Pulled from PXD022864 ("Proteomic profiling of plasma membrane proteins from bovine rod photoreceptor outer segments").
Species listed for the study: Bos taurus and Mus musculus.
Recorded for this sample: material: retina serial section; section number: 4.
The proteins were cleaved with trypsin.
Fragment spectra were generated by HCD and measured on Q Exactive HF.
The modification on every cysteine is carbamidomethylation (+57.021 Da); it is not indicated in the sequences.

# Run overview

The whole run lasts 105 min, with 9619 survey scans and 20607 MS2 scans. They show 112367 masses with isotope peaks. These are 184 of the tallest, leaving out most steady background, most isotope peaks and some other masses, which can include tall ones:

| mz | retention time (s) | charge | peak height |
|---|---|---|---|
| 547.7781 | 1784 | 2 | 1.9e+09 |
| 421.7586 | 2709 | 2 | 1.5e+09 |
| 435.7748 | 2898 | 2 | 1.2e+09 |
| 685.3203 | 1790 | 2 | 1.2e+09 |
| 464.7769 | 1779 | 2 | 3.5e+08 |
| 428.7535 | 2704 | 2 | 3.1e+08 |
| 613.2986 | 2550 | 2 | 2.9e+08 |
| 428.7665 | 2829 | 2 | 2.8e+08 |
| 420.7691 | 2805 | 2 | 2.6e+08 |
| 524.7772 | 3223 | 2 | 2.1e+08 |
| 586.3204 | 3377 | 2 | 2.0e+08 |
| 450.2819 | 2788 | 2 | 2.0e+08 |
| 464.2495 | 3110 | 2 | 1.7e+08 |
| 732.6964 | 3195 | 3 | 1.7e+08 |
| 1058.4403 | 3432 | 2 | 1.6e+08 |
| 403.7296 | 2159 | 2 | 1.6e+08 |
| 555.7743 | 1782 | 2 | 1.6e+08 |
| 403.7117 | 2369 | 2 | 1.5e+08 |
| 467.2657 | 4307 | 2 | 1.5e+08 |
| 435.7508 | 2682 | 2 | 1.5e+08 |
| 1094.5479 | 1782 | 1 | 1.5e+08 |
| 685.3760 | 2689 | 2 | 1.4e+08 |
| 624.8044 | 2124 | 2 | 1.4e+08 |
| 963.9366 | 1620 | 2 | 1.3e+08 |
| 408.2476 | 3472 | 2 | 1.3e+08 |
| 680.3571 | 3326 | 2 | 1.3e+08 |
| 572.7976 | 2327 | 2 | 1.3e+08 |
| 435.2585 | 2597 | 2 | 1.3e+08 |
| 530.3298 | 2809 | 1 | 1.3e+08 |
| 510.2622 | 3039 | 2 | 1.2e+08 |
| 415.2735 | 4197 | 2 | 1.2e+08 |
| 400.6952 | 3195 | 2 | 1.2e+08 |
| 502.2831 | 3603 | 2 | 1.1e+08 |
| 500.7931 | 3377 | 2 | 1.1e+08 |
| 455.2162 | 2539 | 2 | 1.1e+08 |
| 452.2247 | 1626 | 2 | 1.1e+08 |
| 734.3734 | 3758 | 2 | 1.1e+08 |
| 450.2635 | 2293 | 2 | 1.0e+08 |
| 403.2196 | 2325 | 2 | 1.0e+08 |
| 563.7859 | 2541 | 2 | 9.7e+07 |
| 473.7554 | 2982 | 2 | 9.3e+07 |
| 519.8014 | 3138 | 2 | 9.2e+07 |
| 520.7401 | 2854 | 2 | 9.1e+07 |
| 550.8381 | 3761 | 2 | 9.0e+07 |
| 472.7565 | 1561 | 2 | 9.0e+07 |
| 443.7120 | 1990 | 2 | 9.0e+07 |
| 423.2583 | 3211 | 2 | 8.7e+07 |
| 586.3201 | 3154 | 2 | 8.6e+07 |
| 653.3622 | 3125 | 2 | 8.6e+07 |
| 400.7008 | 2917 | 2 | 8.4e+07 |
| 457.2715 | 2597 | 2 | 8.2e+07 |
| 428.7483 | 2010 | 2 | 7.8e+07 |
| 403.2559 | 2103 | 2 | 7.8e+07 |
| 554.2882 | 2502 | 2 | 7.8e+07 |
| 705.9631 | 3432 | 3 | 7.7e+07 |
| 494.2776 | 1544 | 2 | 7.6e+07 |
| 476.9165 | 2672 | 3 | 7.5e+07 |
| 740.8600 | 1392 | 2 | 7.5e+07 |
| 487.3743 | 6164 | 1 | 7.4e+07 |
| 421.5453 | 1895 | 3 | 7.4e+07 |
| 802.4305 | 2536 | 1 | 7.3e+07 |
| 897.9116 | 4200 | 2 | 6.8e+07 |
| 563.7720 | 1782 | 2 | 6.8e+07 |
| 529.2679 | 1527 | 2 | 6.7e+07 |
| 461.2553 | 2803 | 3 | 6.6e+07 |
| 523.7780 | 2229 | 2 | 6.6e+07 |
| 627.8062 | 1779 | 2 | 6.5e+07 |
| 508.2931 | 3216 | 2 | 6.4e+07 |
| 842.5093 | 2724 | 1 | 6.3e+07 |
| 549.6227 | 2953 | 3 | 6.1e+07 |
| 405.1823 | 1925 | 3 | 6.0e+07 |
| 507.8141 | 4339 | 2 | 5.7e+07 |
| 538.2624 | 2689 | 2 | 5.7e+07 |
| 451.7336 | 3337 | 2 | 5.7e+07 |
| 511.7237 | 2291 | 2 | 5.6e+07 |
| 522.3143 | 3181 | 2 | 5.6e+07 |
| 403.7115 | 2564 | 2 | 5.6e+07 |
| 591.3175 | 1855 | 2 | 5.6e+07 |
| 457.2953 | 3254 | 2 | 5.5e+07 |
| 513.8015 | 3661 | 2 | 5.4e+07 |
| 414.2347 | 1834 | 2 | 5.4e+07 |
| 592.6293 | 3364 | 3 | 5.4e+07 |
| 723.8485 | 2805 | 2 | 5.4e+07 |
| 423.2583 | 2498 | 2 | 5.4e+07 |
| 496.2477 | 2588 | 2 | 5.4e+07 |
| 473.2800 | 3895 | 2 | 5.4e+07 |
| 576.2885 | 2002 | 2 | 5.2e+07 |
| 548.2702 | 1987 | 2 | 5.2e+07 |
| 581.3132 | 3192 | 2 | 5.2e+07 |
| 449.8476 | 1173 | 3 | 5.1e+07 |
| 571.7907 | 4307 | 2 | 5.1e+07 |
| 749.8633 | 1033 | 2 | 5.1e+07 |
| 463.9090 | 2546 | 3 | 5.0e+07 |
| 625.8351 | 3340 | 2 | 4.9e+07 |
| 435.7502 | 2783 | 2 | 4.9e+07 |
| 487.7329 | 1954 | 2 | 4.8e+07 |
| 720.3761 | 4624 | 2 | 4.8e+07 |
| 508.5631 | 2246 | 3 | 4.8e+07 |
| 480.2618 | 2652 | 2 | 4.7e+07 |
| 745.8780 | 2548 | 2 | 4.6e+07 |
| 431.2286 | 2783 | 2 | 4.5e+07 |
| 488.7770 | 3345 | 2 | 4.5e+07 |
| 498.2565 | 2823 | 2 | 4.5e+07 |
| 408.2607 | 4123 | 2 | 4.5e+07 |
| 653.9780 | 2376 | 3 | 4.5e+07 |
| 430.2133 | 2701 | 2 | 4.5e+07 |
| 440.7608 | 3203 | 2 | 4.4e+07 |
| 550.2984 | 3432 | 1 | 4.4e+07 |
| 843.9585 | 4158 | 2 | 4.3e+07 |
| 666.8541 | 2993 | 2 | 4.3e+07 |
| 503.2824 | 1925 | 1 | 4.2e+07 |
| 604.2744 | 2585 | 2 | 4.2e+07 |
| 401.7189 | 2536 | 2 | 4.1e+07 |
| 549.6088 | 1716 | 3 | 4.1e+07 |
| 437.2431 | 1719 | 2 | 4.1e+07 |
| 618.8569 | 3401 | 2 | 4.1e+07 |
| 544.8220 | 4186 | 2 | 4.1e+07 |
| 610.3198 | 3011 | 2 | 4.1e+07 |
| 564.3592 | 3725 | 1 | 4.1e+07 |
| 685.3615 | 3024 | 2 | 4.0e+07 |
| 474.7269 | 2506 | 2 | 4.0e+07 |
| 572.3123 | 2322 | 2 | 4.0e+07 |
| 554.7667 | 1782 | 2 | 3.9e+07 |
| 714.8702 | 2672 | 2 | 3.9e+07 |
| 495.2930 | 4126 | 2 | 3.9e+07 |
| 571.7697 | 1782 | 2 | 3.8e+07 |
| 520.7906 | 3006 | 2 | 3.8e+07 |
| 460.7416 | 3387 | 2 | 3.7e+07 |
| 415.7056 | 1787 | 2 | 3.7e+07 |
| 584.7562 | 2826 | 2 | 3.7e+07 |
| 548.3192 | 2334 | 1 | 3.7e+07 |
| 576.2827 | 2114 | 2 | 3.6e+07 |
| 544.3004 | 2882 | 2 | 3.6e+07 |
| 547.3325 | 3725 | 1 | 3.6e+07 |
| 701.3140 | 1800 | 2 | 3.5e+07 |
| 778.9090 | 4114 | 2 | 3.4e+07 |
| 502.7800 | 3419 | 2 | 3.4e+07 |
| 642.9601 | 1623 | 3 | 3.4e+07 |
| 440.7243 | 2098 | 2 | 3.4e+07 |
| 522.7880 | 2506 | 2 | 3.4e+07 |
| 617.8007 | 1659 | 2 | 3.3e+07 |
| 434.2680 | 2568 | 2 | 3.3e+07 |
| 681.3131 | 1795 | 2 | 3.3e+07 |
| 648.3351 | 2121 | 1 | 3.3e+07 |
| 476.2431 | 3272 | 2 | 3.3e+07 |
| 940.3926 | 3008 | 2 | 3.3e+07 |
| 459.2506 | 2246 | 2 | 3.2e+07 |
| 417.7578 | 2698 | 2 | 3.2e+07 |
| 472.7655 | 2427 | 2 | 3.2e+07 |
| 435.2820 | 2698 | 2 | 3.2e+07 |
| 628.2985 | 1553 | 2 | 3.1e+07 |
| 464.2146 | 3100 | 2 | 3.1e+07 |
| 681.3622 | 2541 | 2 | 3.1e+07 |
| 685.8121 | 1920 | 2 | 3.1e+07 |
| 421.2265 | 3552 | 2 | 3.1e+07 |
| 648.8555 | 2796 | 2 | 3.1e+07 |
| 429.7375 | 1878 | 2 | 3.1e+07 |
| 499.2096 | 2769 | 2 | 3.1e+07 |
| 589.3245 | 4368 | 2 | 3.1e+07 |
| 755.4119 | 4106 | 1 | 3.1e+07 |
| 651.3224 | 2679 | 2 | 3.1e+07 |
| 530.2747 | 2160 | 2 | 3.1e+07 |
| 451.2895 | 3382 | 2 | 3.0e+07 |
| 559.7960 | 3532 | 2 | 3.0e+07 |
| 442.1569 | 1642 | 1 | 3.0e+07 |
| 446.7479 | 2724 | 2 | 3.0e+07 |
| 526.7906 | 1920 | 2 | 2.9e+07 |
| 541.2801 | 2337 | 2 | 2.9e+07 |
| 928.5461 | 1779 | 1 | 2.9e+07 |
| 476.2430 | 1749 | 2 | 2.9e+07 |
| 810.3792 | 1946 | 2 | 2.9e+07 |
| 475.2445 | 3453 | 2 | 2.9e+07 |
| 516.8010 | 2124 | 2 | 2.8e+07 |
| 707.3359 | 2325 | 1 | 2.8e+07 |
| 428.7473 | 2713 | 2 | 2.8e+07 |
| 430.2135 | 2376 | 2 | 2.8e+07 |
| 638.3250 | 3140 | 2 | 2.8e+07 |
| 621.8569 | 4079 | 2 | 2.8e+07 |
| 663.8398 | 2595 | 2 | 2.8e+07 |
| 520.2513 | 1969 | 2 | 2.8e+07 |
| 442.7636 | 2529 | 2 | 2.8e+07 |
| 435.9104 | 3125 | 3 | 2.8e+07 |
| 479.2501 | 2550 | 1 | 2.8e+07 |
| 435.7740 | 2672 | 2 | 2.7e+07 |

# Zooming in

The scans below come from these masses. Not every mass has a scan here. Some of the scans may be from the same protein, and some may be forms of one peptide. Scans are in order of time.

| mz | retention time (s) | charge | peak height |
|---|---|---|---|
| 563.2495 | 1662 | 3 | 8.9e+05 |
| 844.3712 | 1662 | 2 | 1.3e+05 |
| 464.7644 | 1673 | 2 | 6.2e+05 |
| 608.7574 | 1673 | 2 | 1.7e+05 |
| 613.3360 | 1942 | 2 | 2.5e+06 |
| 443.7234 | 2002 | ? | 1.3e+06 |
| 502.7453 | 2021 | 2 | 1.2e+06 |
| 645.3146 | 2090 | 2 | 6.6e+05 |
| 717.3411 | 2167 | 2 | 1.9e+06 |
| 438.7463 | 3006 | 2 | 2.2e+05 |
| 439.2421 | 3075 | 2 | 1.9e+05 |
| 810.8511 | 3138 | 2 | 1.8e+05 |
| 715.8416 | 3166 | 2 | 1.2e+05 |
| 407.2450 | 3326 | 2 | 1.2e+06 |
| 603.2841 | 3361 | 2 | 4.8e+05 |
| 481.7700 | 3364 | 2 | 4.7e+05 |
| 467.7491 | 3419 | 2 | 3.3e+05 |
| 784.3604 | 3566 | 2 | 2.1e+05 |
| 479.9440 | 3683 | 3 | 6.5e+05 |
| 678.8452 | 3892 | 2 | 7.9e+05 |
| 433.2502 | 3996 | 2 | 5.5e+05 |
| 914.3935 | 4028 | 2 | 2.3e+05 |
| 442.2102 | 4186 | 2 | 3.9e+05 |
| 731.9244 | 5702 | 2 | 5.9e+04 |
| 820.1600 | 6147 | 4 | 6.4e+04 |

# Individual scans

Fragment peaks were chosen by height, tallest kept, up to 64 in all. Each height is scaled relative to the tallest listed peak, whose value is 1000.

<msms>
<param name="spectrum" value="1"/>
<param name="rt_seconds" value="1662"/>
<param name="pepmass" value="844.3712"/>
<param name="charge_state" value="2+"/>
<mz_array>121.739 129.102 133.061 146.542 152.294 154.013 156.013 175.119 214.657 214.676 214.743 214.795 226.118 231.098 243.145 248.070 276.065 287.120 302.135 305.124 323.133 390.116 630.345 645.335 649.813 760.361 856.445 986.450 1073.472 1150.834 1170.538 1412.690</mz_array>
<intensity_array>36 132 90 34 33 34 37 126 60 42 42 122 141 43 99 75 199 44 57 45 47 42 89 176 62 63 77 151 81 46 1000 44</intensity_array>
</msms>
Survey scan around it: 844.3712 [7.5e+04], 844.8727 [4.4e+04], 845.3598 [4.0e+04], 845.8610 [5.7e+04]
Top candidate: DCNKPSPEDNIQDR
Estimated confidence: 0.99
Protein: Ceruloplasmin (Cp, Q61147)
Peaks accounted for: 175.12 is y1 | 243.15 is int. NK | 248.07 is a2 | 276.07 is b2 | 390.12 is b3 | 645.34 is y5 | 649.81 is y11++ | 760.36 is y6 | 986.45 is y8 | 1073.47 is y9 | 1170.54 is y10 | 1412.69 is y12

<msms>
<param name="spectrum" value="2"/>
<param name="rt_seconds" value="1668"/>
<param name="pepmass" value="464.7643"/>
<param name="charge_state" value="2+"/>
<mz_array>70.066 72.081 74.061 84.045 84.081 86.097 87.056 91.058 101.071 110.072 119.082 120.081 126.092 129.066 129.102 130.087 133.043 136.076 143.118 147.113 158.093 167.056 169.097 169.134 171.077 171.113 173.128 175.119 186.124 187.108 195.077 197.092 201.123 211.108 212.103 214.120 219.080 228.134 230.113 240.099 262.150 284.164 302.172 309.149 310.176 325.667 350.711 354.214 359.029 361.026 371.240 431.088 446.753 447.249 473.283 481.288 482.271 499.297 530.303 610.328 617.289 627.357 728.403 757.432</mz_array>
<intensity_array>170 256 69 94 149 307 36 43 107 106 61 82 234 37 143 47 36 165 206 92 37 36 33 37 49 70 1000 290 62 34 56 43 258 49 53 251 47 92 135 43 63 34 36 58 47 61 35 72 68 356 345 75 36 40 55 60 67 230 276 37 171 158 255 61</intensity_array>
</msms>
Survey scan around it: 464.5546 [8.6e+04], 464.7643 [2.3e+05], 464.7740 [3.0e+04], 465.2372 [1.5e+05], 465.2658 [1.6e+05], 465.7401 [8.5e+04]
Top candidate: SLTQQPVR
Estimated confidence: 0.99
Protein: Secernin-2 (Scrn2, Q8VCA8)
Peaks accounted for: 70.07 is imm. P | 72.08 is imm. V | 74.06 is imm. T | 84.05 is imm. Q-NH3 | 86.10 is imm. L/I | 101.07 is imm. Q | 158.09 is y1-NH3 | 173.13 is a2 | 175.12 is y1 | 201.12 is b2 | 212.10 is int. TQ-H2O | 230.11 is int. TQ | 302.17 is b3 | 354.21 is y3-NH3 | 371.24 is y3 | 481.29 is y4-H2O | 482.27 is y4-NH3 | 499.30 is y4 | 610.33 is y5-NH3 | 627.36 is y5 | 728.40 is y6

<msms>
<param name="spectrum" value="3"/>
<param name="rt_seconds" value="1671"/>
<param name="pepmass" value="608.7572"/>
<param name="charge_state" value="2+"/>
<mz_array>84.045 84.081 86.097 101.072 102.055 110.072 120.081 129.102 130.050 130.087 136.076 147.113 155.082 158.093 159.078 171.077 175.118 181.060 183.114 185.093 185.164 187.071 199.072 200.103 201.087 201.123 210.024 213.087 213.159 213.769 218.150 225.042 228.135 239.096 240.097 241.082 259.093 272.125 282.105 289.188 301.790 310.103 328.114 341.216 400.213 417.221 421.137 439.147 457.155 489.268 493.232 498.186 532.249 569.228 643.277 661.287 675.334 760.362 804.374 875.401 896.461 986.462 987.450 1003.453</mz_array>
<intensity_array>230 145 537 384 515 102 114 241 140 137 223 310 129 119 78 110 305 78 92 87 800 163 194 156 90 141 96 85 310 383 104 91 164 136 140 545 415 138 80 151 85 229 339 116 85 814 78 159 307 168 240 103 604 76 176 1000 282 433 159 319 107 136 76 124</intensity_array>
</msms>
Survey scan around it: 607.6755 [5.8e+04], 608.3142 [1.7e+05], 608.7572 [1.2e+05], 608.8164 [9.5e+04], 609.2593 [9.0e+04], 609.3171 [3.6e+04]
Top candidate: (-17.03)-QSEEVEDGGGAR
Estimated confidence: 0.99
Protein: Long-chain-fatty-acid--CoA ligase 6 (Acsl6, Q91WC3)
Peaks accounted for: 84.05 is a1 | 101.07 is imm. Q | 102.06 is imm. E | 158.09 is y1-NH3 | 171.08 is a2 | 175.12 is y1 | 181.06 is b2-H2O | 199.07 is b2 | 310.10 is b3-H2O | 328.11 is b3 | 417.22 is y5 | 439.15 is b4-H2O | 457.16 is b4 | 532.25 is y6 | 643.28 is y7-H2O | 661.29 is y7 | 760.36 is y8
Likely interfering peptide: IVQAEGEAEAAK, 2+, precursor 608.31. Ions: 147.11 is y1 | 213.16 is b2 | 218.15 is y2 | 289.19 is y3 | 341.22 is b3 | 489.27 is y5 | 675.33 is y7 | 804.37 is y8

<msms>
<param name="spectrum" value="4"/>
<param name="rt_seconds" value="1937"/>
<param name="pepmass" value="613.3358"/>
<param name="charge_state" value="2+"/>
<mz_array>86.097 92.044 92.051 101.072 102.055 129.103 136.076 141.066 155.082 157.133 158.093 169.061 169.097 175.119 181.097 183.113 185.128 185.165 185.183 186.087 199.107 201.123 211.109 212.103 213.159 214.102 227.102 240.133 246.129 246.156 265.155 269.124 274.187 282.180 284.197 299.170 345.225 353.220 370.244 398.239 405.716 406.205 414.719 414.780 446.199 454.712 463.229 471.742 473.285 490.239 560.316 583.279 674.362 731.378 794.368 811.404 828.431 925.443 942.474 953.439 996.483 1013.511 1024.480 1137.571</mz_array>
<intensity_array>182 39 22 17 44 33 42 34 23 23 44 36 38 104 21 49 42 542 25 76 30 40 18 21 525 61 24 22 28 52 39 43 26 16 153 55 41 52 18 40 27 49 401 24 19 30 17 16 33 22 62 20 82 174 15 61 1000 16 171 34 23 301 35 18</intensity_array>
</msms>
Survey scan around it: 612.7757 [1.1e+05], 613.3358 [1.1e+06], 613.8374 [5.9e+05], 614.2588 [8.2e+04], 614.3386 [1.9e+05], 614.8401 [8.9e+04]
Top candidate: VLANPGNSQVAR
Estimated confidence: 0.99
Protein: Importin subunit beta-1 (Kpnb1, P70168)
Peaks accounted for: 86.10 is imm. L/I | 101.07 is imm. Q | 155.08 is int. PG | 157.13 is int. LA-CO | 158.09 is y1-NH3 | 175.12 is y1 | 185.13 is int. LA | 185.17 is a2 | 186.09 is int. AN | 212.10 is int. NP | 213.16 is b2 | 246.16 is y2 | 269.12 is int. NPG | 284.20 is b3 | 299.17 is int. LAN | 345.23 is y3 | 370.24 is a4 | 398.24 is b4 | 405.72 is y8-H2O++ | 406.21 is y8-NH3++ | 414.72 is y8++ | 463.23 is y9-NH3++ | 471.74 is y9++ | 473.29 is y4 | 560.32 is y5 | 583.28 is int. PGNSQV | 674.36 is y6 | 731.38 is y7 | 811.40 is y8-NH3 | 828.43 is y8 | 925.44 is y9-NH3 | 942.47 is y9 | 996.48 is y10-NH3 | 1013.51 is y10

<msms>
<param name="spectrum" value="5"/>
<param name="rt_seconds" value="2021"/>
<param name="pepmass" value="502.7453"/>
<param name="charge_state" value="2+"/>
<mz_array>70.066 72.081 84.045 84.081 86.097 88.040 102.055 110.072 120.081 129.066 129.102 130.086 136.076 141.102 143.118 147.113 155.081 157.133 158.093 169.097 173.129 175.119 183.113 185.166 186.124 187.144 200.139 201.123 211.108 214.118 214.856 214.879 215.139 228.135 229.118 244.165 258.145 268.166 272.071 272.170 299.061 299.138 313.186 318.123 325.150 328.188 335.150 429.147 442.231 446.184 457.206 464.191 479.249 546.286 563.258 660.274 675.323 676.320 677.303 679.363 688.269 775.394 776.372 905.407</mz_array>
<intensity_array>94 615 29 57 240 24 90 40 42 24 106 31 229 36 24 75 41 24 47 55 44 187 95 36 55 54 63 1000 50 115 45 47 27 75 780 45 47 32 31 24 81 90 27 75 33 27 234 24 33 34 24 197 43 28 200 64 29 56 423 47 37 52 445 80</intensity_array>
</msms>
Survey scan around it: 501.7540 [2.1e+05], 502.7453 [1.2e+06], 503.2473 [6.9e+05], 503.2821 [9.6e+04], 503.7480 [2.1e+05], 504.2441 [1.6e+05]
Top candidate: VEVNVECR
Estimated confidence: 0.99
Protein: Sodium/potassium-transporting ATPase subunit beta-2 (Atp1b2, P14231)
Peaks accounted for: 72.08 is imm. V | 84.05 is imm. E-H2O | 102.06 is imm. E | 158.09 is y1-NH3 | 175.12 is y1 | 186.12 is int. VN-CO | 201.12 is a2 | 211.11 is b2-H2O | 214.12 is int. VN | 229.12 is b2 | 313.19 is int. VNV | 318.12 is y2-NH3 | 328.19 is b3 | 335.15 is y2 | 442.23 is b4 | 446.18 is y3-H2O | 464.19 is y3 | 563.26 is y4 | 660.27 is y5-NH3 | 677.30 is y5 | 776.37 is y6 | 905.41 is y7

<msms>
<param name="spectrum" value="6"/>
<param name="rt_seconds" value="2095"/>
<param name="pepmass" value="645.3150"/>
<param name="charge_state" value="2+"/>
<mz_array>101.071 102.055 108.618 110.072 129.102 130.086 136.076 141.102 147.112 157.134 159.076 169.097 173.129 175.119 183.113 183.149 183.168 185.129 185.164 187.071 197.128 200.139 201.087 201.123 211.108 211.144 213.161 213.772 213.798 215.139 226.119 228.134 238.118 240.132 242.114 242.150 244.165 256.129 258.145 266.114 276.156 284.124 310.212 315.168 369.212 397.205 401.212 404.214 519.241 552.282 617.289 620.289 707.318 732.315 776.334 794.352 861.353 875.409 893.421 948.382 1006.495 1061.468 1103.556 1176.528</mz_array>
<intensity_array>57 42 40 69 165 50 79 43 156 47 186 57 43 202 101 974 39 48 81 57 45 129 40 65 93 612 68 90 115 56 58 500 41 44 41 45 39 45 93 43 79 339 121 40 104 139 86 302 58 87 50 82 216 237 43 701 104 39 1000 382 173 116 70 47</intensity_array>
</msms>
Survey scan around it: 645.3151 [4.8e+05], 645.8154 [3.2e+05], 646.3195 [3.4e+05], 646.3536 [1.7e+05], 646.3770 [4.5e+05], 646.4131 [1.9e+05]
Top candidate: DAPIVSSTDGAEK
Estimated confidence: 0.99
Protein: Solute carrier family 25 member 33 (Slc25a33, Q3TZX3)
Peaks accounted for: 102.06 is imm. E | 129.10 is y1-H2O | 130.09 is y1-NH3 | 141.10 is int. AP-CO | 147.11 is y1 | 159.08 is a2 | 169.10 is int. AP | 183.15 is int. PI-CO | 185.16 is int. IV-CO | 187.07 is b2 | 201.09 is int. AE | 211.14 is int. PI | 213.16 is int. IV | 256.13 is a3 | 258.15 is y2-H2O | 266.11 is b3-H2O | 276.16 is y2 | 284.12 is b3 | 310.21 is int. PIV | 369.21 is a4 | 397.21 is b4 | 404.21 is y4 | 519.24 is y5 | 552.28 is y11++ | 620.29 is y6 | 707.32 is y7 | 776.33 is y8-H2O | 794.35 is y8 | 875.41 is y9-H2O | 893.42 is y9 | 1006.50 is y10 | 1103.56 is y11
Likely interfering peptide: INISEGNCPER, 2+, precursor 644.80. Ions: 175.12 is y1 | 228.13 is b2 | 401.21 is y3 | 861.35 is y7 | 948.38 is y8 | 1061.47 is y9

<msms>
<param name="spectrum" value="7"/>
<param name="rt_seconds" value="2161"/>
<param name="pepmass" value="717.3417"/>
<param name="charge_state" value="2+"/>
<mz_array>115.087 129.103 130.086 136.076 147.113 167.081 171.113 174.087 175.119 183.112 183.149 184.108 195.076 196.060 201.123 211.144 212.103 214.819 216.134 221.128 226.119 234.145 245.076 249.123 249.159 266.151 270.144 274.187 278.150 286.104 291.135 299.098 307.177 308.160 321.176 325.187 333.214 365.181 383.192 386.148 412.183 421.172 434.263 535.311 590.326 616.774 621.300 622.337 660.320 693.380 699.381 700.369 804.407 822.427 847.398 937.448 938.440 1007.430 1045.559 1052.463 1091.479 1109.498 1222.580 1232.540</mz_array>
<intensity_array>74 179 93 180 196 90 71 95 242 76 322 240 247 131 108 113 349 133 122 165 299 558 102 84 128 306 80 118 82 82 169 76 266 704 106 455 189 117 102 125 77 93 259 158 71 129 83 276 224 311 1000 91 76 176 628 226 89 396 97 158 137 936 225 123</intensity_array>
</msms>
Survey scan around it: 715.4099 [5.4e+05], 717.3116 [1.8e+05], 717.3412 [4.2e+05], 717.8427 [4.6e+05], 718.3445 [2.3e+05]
Top candidate: NPLGDDEASTTVSK
Estimated confidence: 0.99
Protein: Rhodopsin (RHO, P02699, Bos taurus)
Peaks accounted for: 129.10 is y1-H2O | 130.09 is y1-NH3 | 147.11 is y1 | 171.11 is int. LG | 183.11 is int. TV-H2O | 183.15 is int. PL-CO | 184.11 is a2 | 195.08 is b2-NH3 | 201.12 is int. TV | 211.14 is int. PL | 212.10 is b2 | 216.13 is y2-H2O | 234.15 is y2 | 245.08 is int. DE | 307.18 is b3-H2O | 308.16 is b3-NH3 | 325.19 is b3 | 333.21 is y3 | 365.18 is b4-NH3 | 383.19 is int. PLGD | 434.26 is y4 | 535.31 is y5 | 622.34 is y6 | 660.32 is y13++ | 693.38 is y7 | 804.41 is y8-H2O | 822.43 is y8 | 937.45 is y9 | 1052.46 is y10 | 1091.48 is y11-H2O | 1109.50 is y11 | 1222.58 is y12

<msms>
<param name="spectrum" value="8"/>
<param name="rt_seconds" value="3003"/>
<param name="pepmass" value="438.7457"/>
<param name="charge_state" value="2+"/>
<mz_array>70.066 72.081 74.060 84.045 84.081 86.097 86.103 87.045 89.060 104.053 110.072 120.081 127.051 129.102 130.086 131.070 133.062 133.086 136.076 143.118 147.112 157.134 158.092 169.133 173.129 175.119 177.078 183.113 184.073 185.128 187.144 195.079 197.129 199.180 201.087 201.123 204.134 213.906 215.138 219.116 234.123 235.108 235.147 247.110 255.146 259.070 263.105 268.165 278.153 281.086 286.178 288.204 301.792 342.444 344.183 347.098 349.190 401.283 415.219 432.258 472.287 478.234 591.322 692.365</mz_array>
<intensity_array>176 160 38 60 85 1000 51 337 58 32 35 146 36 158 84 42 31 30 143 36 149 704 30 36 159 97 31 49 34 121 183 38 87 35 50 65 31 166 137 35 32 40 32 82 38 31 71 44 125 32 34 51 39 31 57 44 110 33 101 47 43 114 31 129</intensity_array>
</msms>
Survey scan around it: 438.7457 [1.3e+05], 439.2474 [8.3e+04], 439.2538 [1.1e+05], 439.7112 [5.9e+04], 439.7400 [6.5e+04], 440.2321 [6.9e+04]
Top candidate: AITIEAMK
Estimated confidence: 0.99
Protein: Importin subunit beta-1 (Kpnb1, P70168)
Peaks accounted for: 74.06 is imm. T | 84.05 is imm. E-H2O | 84.08 is imm. K-NH3 | 86.10 is imm. L/I | 104.05 is imm. M | 129.10 is y1-H2O | 130.09 is y1-NH3 | 147.11 is y1 | 157.13 is a2 | 185.13 is b2 | 187.14 is int. IT-CO | 197.13 is int. IT-H2O | 201.09 is int. EA | 215.14 is int. IT | 268.17 is b3-H2O | 278.15 is y2 | 286.18 is b3 | 344.18 is int. TIE | 349.19 is y3 | 415.22 is int. TIEA | 478.23 is y4 | 591.32 is y5 | 692.37 is y6

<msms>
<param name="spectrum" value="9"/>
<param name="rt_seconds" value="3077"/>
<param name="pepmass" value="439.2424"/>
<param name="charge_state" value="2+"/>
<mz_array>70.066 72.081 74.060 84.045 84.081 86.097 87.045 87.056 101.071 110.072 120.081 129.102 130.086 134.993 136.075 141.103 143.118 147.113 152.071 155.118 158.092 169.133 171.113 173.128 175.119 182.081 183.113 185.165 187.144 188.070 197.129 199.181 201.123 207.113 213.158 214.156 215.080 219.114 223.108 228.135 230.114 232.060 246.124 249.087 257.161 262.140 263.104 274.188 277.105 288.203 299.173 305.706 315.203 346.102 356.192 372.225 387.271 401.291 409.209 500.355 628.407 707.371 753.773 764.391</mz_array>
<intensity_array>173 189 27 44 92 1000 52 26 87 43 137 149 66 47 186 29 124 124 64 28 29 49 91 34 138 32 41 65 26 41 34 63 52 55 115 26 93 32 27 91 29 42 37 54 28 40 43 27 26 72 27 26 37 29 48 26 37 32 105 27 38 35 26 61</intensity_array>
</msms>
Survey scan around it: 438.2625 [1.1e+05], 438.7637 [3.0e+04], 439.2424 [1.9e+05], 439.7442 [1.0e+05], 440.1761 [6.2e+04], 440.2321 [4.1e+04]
Top candidate: LGGLQFDK
Estimated confidence: 0.99
Protein: Conserved oligomeric Golgi complex subunit 4 (Cog4, Q8R1U1)
Peaks accounted for: 84.05 is imm. Q-NH3 | 84.08 is imm. K-NH3 | 86.10 is imm. L/I | 101.07 is imm. Q | 120.08 is imm. F | 129.10 is y1-H2O | 130.09 is y1-NH3 | 143.12 is a2 | 147.11 is y1 | 171.11 is b2 | 228.14 is b3 | 262.14 is y2 | 299.17 is int. GLQ | 356.19 is int. GGLQ | 409.21 is y3 | 707.37 is y6 | 764.39 is y7

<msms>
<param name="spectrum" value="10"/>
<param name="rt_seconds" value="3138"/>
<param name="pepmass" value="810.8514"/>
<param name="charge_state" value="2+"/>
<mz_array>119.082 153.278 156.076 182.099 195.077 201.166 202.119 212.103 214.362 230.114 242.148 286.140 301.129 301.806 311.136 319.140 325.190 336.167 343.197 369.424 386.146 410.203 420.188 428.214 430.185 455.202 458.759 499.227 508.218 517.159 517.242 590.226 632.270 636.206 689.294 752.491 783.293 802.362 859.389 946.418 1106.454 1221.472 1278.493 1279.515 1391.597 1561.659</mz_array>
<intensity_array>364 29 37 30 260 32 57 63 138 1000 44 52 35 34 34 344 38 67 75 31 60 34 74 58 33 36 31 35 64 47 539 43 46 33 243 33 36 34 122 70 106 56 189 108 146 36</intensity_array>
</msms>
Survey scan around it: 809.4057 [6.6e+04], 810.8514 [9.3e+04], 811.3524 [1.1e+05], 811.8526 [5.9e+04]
Top candidate: TQLGDCSGIGDPTHY
Estimated confidence: 0.99
Protein: Sodium/potassium-transporting ATPase subunit beta-2 (Atp1b2, P14231)
Peaks accounted for: 202.12 is a2 | 212.10 is b2-H2O | 230.11 is b2 | 242.15 is int. QL | 286.14 is int. LGD | 301.13 is y2-H2O | 319.14 is y2 | 325.19 is b3-H2O | 336.17 is int. PTH | 343.20 is b3 | 420.19 is y3 | 499.23 is y4-H2O | 517.24 is y4 | 632.27 is y5 | 689.29 is y6 | 802.36 is y7 | 859.39 is y8 | 946.42 is y9 | 1106.45 is y10 | 1221.47 is y11 | 1278.49 is y12 | 1391.60 is y13

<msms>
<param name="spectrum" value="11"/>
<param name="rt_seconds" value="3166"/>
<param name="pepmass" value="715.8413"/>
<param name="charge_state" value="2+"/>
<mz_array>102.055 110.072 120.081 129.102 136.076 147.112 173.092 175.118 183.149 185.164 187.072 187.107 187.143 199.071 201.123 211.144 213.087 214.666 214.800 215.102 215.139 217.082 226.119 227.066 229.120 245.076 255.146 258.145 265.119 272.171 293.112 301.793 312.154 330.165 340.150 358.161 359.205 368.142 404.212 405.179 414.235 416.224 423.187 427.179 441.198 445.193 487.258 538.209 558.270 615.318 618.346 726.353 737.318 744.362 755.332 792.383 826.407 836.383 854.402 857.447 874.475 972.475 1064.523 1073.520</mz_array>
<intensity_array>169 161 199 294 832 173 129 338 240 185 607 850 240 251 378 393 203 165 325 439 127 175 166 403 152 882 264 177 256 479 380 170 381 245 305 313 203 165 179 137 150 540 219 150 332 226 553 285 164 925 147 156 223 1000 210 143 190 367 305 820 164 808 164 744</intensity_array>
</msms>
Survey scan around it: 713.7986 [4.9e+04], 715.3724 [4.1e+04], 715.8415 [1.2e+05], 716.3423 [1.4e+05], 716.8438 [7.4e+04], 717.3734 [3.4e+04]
Top candidate: EDLTDLEQAGSPR
Estimated confidence: 0.99
Protein: Golgi-specific brefeldin A-resistance guanine nucleotide exchange factor 1 (Gbf1, Q6DFZ1)
Peaks accounted for: 102.06 is a1 | 175.12 is y1 | 187.14 is int. LT-CO | 201.12 is int. DL-CO | 215.14 is int. LT | 217.08 is a2 | 227.07 is b2-H2O | 229.12 is int. DL | 245.08 is b2 | 255.15 is y2-NH3 | 272.17 is y2 | 330.17 is a3 | 340.15 is b3-H2O | 358.16 is b3 | 359.21 is y3 | 416.22 is y4 | 441.20 is b4-H2O | 445.19 is int. DLTD | 487.26 is y5 | 615.32 is y6 | 726.35 is y7-H2O | 744.36 is y7 | 857.45 is y8 | 972.48 is y9 | 1073.52 is y10

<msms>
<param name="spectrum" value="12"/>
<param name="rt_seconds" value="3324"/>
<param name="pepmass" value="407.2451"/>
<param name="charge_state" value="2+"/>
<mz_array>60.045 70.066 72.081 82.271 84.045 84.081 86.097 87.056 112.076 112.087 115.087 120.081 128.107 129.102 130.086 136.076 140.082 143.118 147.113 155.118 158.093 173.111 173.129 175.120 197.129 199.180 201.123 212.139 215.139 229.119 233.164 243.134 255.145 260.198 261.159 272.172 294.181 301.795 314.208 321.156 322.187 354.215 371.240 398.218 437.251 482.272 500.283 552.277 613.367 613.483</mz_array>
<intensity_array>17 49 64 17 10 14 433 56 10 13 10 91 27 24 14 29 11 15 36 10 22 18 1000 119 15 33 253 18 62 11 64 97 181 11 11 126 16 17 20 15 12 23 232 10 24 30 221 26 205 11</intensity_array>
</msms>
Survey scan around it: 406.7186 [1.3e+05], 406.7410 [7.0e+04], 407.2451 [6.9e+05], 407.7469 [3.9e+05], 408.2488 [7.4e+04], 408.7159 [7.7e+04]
Top candidate: SLLEVPR
Estimated confidence: 0.99
Protein: Pleckstrin homology domain-containing family A member 7 (Plekha7, Q3UIL6)
Peaks accounted for: 60.05 is a1 | 70.07 is imm. P | 72.08 is imm. V | 84.05 is imm. E-H2O | 86.10 is imm. L/I | 112.09 is imm. R-NH3 | 158.09 is y1-NH3 | 173.13 is a2 | 175.12 is y1 | 197.13 is int. VP | 201.12 is b2 | 215.14 is int. LE-CO | 229.12 is int. EV | 243.13 is int. LE | 255.15 is y2-NH3 | 272.17 is y2 | 314.21 is b3 | 354.22 is y3-NH3 | 371.24 is y3 | 482.27 is y4-H2O | 500.28 is y4 | 613.37 is y5

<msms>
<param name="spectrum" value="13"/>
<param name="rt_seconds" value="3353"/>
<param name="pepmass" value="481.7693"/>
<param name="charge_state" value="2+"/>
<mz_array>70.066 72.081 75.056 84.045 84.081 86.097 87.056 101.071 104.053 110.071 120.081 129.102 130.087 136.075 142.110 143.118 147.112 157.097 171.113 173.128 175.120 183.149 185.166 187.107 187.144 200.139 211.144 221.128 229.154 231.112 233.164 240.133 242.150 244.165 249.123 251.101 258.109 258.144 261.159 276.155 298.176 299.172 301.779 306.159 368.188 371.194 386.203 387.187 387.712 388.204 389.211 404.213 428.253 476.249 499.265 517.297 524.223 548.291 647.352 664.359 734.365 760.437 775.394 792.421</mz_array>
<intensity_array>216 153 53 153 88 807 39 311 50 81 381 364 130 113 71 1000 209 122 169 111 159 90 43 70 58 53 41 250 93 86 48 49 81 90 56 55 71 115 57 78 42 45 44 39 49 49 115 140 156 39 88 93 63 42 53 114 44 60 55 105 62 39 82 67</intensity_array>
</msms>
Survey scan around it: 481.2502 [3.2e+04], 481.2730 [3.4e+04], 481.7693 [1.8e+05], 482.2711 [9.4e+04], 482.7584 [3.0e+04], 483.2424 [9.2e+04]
Top candidate: GIQFLQEK
Estimated confidence: 0.99
Protein: Golgi-specific brefeldin A-resistance guanine nucleotide exchange factor 1 (Gbf1, Q6DFZ1)
Peaks accounted for: 84.05 is imm. E-H2O | 84.08 is imm. K-NH3 | 86.10 is imm. L/I | 101.07 is imm. Q | 120.08 is imm. F | 129.10 is y1-H2O | 130.09 is y1-NH3 | 143.12 is a2 | 147.11 is y1 | 171.11 is b2 | 233.16 is int. FL-CO | 242.15 is int. IQ | 258.11 is int. QE | 258.14 is y2-H2O | 261.16 is int. FL | 276.16 is y2 | 299.17 is b3 | 371.19 is int. LQE | 386.20 is y3-H2O | 387.19 is y3-NH3 | 387.71 is y6-H2O++ | 388.20 is y6-NH3++ | 404.21 is y3 | 517.30 is y4 | 664.36 is y5 | 775.39 is y6-NH3 | 792.42 is y6

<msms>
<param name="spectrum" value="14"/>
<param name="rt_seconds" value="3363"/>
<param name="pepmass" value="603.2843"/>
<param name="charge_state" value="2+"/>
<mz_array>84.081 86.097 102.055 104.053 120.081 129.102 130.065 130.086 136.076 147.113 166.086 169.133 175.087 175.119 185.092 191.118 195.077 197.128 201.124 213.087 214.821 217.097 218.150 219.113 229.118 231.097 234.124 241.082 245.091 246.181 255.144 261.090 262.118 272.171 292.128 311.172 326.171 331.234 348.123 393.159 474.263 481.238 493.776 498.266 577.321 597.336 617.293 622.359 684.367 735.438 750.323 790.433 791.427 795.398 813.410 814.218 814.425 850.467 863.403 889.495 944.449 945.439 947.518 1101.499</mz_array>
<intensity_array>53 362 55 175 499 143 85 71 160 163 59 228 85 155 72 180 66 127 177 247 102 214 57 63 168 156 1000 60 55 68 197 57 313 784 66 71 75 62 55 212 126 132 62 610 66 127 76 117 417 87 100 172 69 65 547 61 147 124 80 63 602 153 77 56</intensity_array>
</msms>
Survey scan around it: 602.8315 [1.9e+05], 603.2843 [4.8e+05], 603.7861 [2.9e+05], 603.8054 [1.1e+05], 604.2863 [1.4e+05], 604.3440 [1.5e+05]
Top candidate: none found

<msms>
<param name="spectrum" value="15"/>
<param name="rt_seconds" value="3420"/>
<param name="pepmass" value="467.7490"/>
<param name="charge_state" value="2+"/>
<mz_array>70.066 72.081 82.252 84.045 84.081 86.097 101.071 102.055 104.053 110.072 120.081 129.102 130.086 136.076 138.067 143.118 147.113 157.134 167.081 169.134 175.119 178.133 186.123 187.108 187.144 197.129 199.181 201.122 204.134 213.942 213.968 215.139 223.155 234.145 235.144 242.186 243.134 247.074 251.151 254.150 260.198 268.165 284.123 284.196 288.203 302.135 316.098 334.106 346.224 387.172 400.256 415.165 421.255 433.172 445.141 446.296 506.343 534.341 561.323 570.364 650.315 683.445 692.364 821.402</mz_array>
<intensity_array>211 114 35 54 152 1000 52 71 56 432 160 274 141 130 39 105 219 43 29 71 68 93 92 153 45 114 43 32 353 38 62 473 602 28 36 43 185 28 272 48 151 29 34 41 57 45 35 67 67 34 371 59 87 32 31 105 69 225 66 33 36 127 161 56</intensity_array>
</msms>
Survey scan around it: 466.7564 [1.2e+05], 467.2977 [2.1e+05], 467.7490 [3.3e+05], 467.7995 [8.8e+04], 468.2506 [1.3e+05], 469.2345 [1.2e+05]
Top candidate: LEMDSVLK
Estimated confidence: 0.99
Protein: Protein crumbs homolog 2 (Crb2, Q80YA8)
Peaks accounted for: 72.08 is imm. V | 84.05 is imm. E-H2O | 84.08 is imm. K-NH3 | 86.10 is imm. L/I | 102.06 is imm. E | 104.05 is imm. M | 129.10 is y1-H2O | 130.09 is y1-NH3 | 147.11 is y1 | 215.14 is a2 | 242.19 is y2-H2O | 243.13 is b2 | 260.20 is y2 | 284.12 is int. DSV-H2O | 302.14 is int. DSV | 316.10 is int. MDS-H2O | 334.11 is int. MDS | 433.17 is int. MDSV | 446.30 is y4 | 561.32 is y5 | 692.36 is y6 | 821.40 is y7

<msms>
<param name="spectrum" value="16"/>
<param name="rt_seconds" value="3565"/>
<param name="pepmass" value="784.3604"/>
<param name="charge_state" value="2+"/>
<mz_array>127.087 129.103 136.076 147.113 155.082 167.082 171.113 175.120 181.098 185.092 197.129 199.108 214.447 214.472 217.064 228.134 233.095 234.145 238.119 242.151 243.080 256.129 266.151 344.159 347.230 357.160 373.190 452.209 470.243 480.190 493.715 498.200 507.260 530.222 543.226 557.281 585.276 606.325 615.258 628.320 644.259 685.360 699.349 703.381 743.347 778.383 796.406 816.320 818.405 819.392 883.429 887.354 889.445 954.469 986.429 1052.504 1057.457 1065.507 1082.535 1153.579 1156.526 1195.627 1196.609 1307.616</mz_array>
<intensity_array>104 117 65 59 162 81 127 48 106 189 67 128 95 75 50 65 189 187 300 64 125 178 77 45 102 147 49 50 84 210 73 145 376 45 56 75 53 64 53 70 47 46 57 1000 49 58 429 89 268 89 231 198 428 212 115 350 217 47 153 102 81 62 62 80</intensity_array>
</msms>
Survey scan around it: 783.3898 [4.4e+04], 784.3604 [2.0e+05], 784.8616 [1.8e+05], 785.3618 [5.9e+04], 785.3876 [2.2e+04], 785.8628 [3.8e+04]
Top candidate: EMGPTYADPVCLSK
Estimated confidence: 0.99
Protein: Ceruloplasmin (Cp, Q61147)
Peaks accounted for: 129.10 is y1-H2O | 136.08 is imm. Y | 147.11 is y1 | 233.10 is a2 | 234.15 is y2 | 238.12 is int. GPT-H2O | 243.08 is b2-H2O | 256.13 is int. GPT | 347.23 is y3 | 357.16 is int. PVC | 373.19 is int. VCL | 470.24 is int. PVCL | 498.20 is b5-H2O | 507.26 is y4 | 606.33 is y5 | 685.36 is y6-H2O | 703.38 is y6 | 818.41 is y7 | 889.45 is y8 | 1052.50 is y9 | 1307.62 is y12

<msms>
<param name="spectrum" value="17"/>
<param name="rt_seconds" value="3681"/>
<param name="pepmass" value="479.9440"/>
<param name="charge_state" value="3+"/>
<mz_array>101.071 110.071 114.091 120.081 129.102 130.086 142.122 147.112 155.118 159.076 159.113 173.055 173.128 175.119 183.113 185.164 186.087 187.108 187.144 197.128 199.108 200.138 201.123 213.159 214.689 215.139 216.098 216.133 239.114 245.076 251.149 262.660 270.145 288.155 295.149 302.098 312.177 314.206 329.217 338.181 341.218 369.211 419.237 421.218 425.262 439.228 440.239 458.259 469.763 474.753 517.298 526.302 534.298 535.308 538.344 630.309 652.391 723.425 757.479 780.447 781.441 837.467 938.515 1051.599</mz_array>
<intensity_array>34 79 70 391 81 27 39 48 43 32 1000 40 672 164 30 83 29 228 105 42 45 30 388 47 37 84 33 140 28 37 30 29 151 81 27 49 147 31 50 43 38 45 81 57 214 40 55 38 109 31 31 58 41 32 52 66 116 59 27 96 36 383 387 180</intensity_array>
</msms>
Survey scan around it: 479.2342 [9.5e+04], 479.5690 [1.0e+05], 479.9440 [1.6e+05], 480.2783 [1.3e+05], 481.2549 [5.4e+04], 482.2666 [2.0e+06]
Top candidate: unknown

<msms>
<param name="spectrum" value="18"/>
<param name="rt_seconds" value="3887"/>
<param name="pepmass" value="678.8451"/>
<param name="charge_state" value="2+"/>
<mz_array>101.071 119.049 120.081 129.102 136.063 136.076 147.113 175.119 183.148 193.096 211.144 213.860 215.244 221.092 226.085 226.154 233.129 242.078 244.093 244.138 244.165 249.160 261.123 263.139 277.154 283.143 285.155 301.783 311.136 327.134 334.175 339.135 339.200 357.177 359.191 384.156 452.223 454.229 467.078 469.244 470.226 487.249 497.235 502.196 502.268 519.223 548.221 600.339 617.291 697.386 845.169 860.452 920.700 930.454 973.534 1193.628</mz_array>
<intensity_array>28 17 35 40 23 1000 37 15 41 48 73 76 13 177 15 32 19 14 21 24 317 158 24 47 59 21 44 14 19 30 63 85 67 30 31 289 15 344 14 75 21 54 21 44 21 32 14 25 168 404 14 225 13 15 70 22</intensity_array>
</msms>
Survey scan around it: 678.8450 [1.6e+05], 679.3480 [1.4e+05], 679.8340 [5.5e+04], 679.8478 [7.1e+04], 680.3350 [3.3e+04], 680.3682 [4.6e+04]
Top candidate: YGYIYPLQDPK
Estimated confidence: 0.99
Protein: Regulator of G-protein signaling 9 (Rgs9, O54828)
Peaks accounted for: 101.07 is imm. Q | 129.10 is y1-H2O | 136.08 is imm. Y | 147.11 is y1 | 183.15 is int. PL-CO | 193.10 is a2 | 211.14 is int. PL | 221.09 is b2 | 226.15 is y2-H2O | 233.13 is int. YP-CO | 244.09 is int. QD | 244.17 is y2 | 249.16 is int. YI-CO | 261.12 is int. YP | 277.15 is int. YI | 334.18 is int. GYI | 339.20 is int. PLQ | 357.18 is int. LQD | 359.19 is y3 | 384.16 is b3 | 454.23 is int. PLQD | 469.24 is y4-H2O | 470.23 is y4-NH3 | 487.25 is y4 | 497.24 is b4 | 502.27 is int. YPLQ | 600.34 is y5 | 697.39 is y6 | 860.45 is y7 | 973.53 is y8 | 1193.63 is y10

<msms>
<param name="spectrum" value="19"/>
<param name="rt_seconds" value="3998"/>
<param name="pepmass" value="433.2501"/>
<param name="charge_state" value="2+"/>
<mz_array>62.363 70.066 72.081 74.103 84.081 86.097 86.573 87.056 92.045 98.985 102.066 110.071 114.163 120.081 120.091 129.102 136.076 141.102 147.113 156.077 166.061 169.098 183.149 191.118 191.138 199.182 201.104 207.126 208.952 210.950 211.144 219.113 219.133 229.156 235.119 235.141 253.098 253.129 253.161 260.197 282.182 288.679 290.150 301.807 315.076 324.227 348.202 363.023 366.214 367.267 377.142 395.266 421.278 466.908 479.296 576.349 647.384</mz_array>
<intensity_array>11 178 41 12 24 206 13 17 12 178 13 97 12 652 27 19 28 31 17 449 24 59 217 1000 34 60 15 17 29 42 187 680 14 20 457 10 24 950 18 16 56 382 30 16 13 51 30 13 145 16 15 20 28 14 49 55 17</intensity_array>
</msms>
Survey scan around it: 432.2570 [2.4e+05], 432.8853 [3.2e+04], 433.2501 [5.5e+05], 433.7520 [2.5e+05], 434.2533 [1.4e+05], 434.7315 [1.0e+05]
Top candidate: AFAPILPH
Estimated confidence: 0.99
Protein: Isoleucine--tRNA ligase, mitochondrial (Iars2, Q8BIJ6)
Peaks accounted for: 70.07 is imm. P | 86.10 is imm. L/I | 110.07 is imm. H | 120.08 is imm. F | 141.10 is int. AP-CO | 156.08 is y1 | 169.10 is int. AP | 183.15 is int. PI-CO | 191.12 is a2 | 201.10 is b2-H2O | 211.14 is int. PI | 219.11 is b2 | 235.12 is y2-H2O | 253.13 is y2 | 282.18 is int. API | 288.68 is y5++ | 290.15 is b3 | 324.23 is int. PIL | 348.20 is y3-H2O | 366.21 is y3 | 395.27 is int. APIL | 421.28 is int. PILP | 479.30 is y4 | 576.35 is y5 | 647.38 is y6

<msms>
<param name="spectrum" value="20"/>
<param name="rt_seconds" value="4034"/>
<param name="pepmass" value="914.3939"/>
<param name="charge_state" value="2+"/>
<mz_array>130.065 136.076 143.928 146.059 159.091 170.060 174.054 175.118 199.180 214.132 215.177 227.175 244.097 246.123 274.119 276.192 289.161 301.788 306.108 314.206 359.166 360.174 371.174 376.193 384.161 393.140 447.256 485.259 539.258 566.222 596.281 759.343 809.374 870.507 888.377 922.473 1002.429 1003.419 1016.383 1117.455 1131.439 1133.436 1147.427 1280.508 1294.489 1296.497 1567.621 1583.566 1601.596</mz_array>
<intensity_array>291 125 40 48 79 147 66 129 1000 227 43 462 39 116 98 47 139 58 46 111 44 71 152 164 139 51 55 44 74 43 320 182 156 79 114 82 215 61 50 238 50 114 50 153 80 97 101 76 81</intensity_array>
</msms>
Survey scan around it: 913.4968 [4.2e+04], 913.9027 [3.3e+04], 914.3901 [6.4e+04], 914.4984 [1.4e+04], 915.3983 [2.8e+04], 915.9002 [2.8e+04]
Top candidate: none found

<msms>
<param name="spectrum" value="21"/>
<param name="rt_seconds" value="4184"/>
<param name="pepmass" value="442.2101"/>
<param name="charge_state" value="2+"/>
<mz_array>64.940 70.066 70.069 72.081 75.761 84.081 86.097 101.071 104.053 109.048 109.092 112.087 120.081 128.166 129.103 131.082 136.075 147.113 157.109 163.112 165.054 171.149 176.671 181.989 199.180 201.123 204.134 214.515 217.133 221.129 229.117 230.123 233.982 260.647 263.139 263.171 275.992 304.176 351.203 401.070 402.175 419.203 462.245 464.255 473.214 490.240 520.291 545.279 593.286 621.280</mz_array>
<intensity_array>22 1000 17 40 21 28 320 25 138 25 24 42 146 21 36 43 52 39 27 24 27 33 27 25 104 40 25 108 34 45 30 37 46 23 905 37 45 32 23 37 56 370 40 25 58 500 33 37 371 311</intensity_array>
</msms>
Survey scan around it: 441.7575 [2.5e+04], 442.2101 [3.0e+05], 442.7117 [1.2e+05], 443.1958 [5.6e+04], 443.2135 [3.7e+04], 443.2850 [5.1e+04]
Top candidate: RFDAMPF
Estimated confidence: 0.75
Could also be: something else, 0.25
Protein: Proliferation-associated protein 2G4 (Pa2g4, P50580), if the peptide is right
Peaks accounted for: 70.07 is imm. P | 104.05 is imm. M | 112.09 is imm. R-NH3 | 120.08 is imm. F | 263.14 is y2 | 304.18 is b2 | 402.18 is b3-NH3 | 419.20 is b3 | 462.25 is a4 | 473.21 is b4-NH3 | 490.24 is b4 | 593.29 is a5 | 621.28 is b5

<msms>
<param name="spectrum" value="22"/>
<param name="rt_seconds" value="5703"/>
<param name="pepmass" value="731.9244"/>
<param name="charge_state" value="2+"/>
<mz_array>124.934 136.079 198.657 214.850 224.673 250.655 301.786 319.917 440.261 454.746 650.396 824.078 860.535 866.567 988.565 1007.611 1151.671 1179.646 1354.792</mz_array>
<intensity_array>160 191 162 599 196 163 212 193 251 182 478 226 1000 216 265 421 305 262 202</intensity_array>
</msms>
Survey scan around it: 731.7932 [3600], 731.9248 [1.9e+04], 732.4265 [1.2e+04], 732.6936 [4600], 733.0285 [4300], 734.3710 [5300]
Top candidate: VALGDFPLPLAPPR
Estimated confidence: 0.90
Protein: Protein crumbs homolog 2 (Crb2, Q80YA8)
Peaks accounted for: 440.26 is y4 | 650.40 is y6 | 860.54 is y8 | 1007.61 is y9 | 1179.65 is y11

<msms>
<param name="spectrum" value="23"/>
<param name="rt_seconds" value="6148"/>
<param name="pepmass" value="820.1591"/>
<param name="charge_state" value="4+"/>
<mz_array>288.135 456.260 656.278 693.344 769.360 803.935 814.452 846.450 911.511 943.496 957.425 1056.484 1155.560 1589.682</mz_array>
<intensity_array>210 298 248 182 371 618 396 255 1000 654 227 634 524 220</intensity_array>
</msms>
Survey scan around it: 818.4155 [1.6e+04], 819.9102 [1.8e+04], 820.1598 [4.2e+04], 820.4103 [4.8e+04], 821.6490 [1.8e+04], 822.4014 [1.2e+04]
Top candidate: FGENHAIMGVAFTWVM(+15.99)ALACAAPPLVGWSR as its M+2 isotope
Estimated confidence: 0.50
Could also be: FGENHAIMGVAFTW(+15.99)VMALACAAPPLVGWSR as its M+2 isotope, 0.10; something else, 0.40
Protein: Rhodopsin (RHO, P02699, Bos taurus), if the peptide is right
Peaks accounted for (top candidate): 288.14 is int. TW | 456.26 is y8++ | 656.28 is b6 | 769.36 is b7 | 814.45 is y7 | 911.51 is y8 | 943.50 is y26+++ | 957.43 is b9 | 1056.48 is b10

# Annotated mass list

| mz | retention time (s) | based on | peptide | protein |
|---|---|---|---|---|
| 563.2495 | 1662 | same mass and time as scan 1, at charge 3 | DCNKPSPEDNIQDR | Cp |
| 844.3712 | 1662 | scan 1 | DCNKPSPEDNIQDR | Cp |
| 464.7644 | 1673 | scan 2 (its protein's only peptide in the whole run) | SLTQQPVR | Scrn2 (rests on one peptide) |
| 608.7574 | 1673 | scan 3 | (-17.03)-QSEEVEDGGGAR | Acsl6 |
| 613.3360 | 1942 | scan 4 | VLANPGNSQVAR | Kpnb1 |
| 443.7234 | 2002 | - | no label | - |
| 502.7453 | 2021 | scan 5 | VEVNVECR | Atp1b2 |
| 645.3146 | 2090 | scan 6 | DAPIVSSTDGAEK | Slc25a33 |
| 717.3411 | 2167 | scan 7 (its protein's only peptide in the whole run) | NPLGDDEASTTVSK | RHO (rests on one peptide) |
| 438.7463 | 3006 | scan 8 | AITIEAMK | Kpnb1 |
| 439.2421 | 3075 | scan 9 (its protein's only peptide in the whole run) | LGGLQFDK | Cog4 (rests on one peptide) |
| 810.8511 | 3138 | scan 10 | TQLGDCSGIGDPTHY | Atp1b2 |
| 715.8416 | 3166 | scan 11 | EDLTDLEQAGSPR | Gbf1 |
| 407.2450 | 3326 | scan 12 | SLLEVPR | Plekha7 |
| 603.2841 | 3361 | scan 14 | no label | - |
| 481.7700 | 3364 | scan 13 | GIQFLQEK | Gbf1 |
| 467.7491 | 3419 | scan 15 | LEMDSVLK | Crb2 |
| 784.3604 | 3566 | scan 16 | EMGPTYADPVCLSK | Cp |
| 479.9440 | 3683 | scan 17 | no label | - |
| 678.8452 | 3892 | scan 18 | YGYIYPLQDPK | Rgs9 |
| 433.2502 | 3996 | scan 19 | AFAPILPH | Iars2 |
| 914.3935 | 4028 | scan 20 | no label | - |
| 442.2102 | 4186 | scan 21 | RFDAMPF (uncertain) | Pa2g4, if the peptide is right |
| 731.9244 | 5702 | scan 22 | VALGDFPLPLAPPR | Crb2 |
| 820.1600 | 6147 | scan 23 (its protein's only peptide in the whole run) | FGENHAIMGVAFTWVM(+15.99)ALACAAPPLVGWSR as its M+2 isotope (only a guess) | RHO, if the peptide is right (rests on one peptide) |

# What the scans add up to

- Scans 1 and 16: 2 peptides of Ceruloplasmin (Cp, Q61147). These scans cover residues 355-368 and 519-532 of its 1061 residues.
- Scans 4 and 8: 2 peptides of Importin subunit beta-1 (Kpnb1, P70168). These scans cover residues 43-54 and 262-269 of its 876 residues.
- Scans 5 and 10: 2 peptides of Sodium/potassium-transporting ATPase subunit beta-2 (Atp1b2, P14231). These scans cover residues 155-169 and 255-262 of its 290 residues.
- Scans 11 and 13: 2 peptides of Golgi-specific brefeldin A-resistance guanine nucleotide exchange factor 1 (Gbf1, Q6DFZ1). These scans cover residues 304-316 and 717-724 of its 1861 residues.
- Scans 15 and 22: 2 peptides of Protein crumbs homolog 2 (Crb2, Q80YA8). These scans cover residues 1014-1027 and 1267-1274 of its 1282 residues.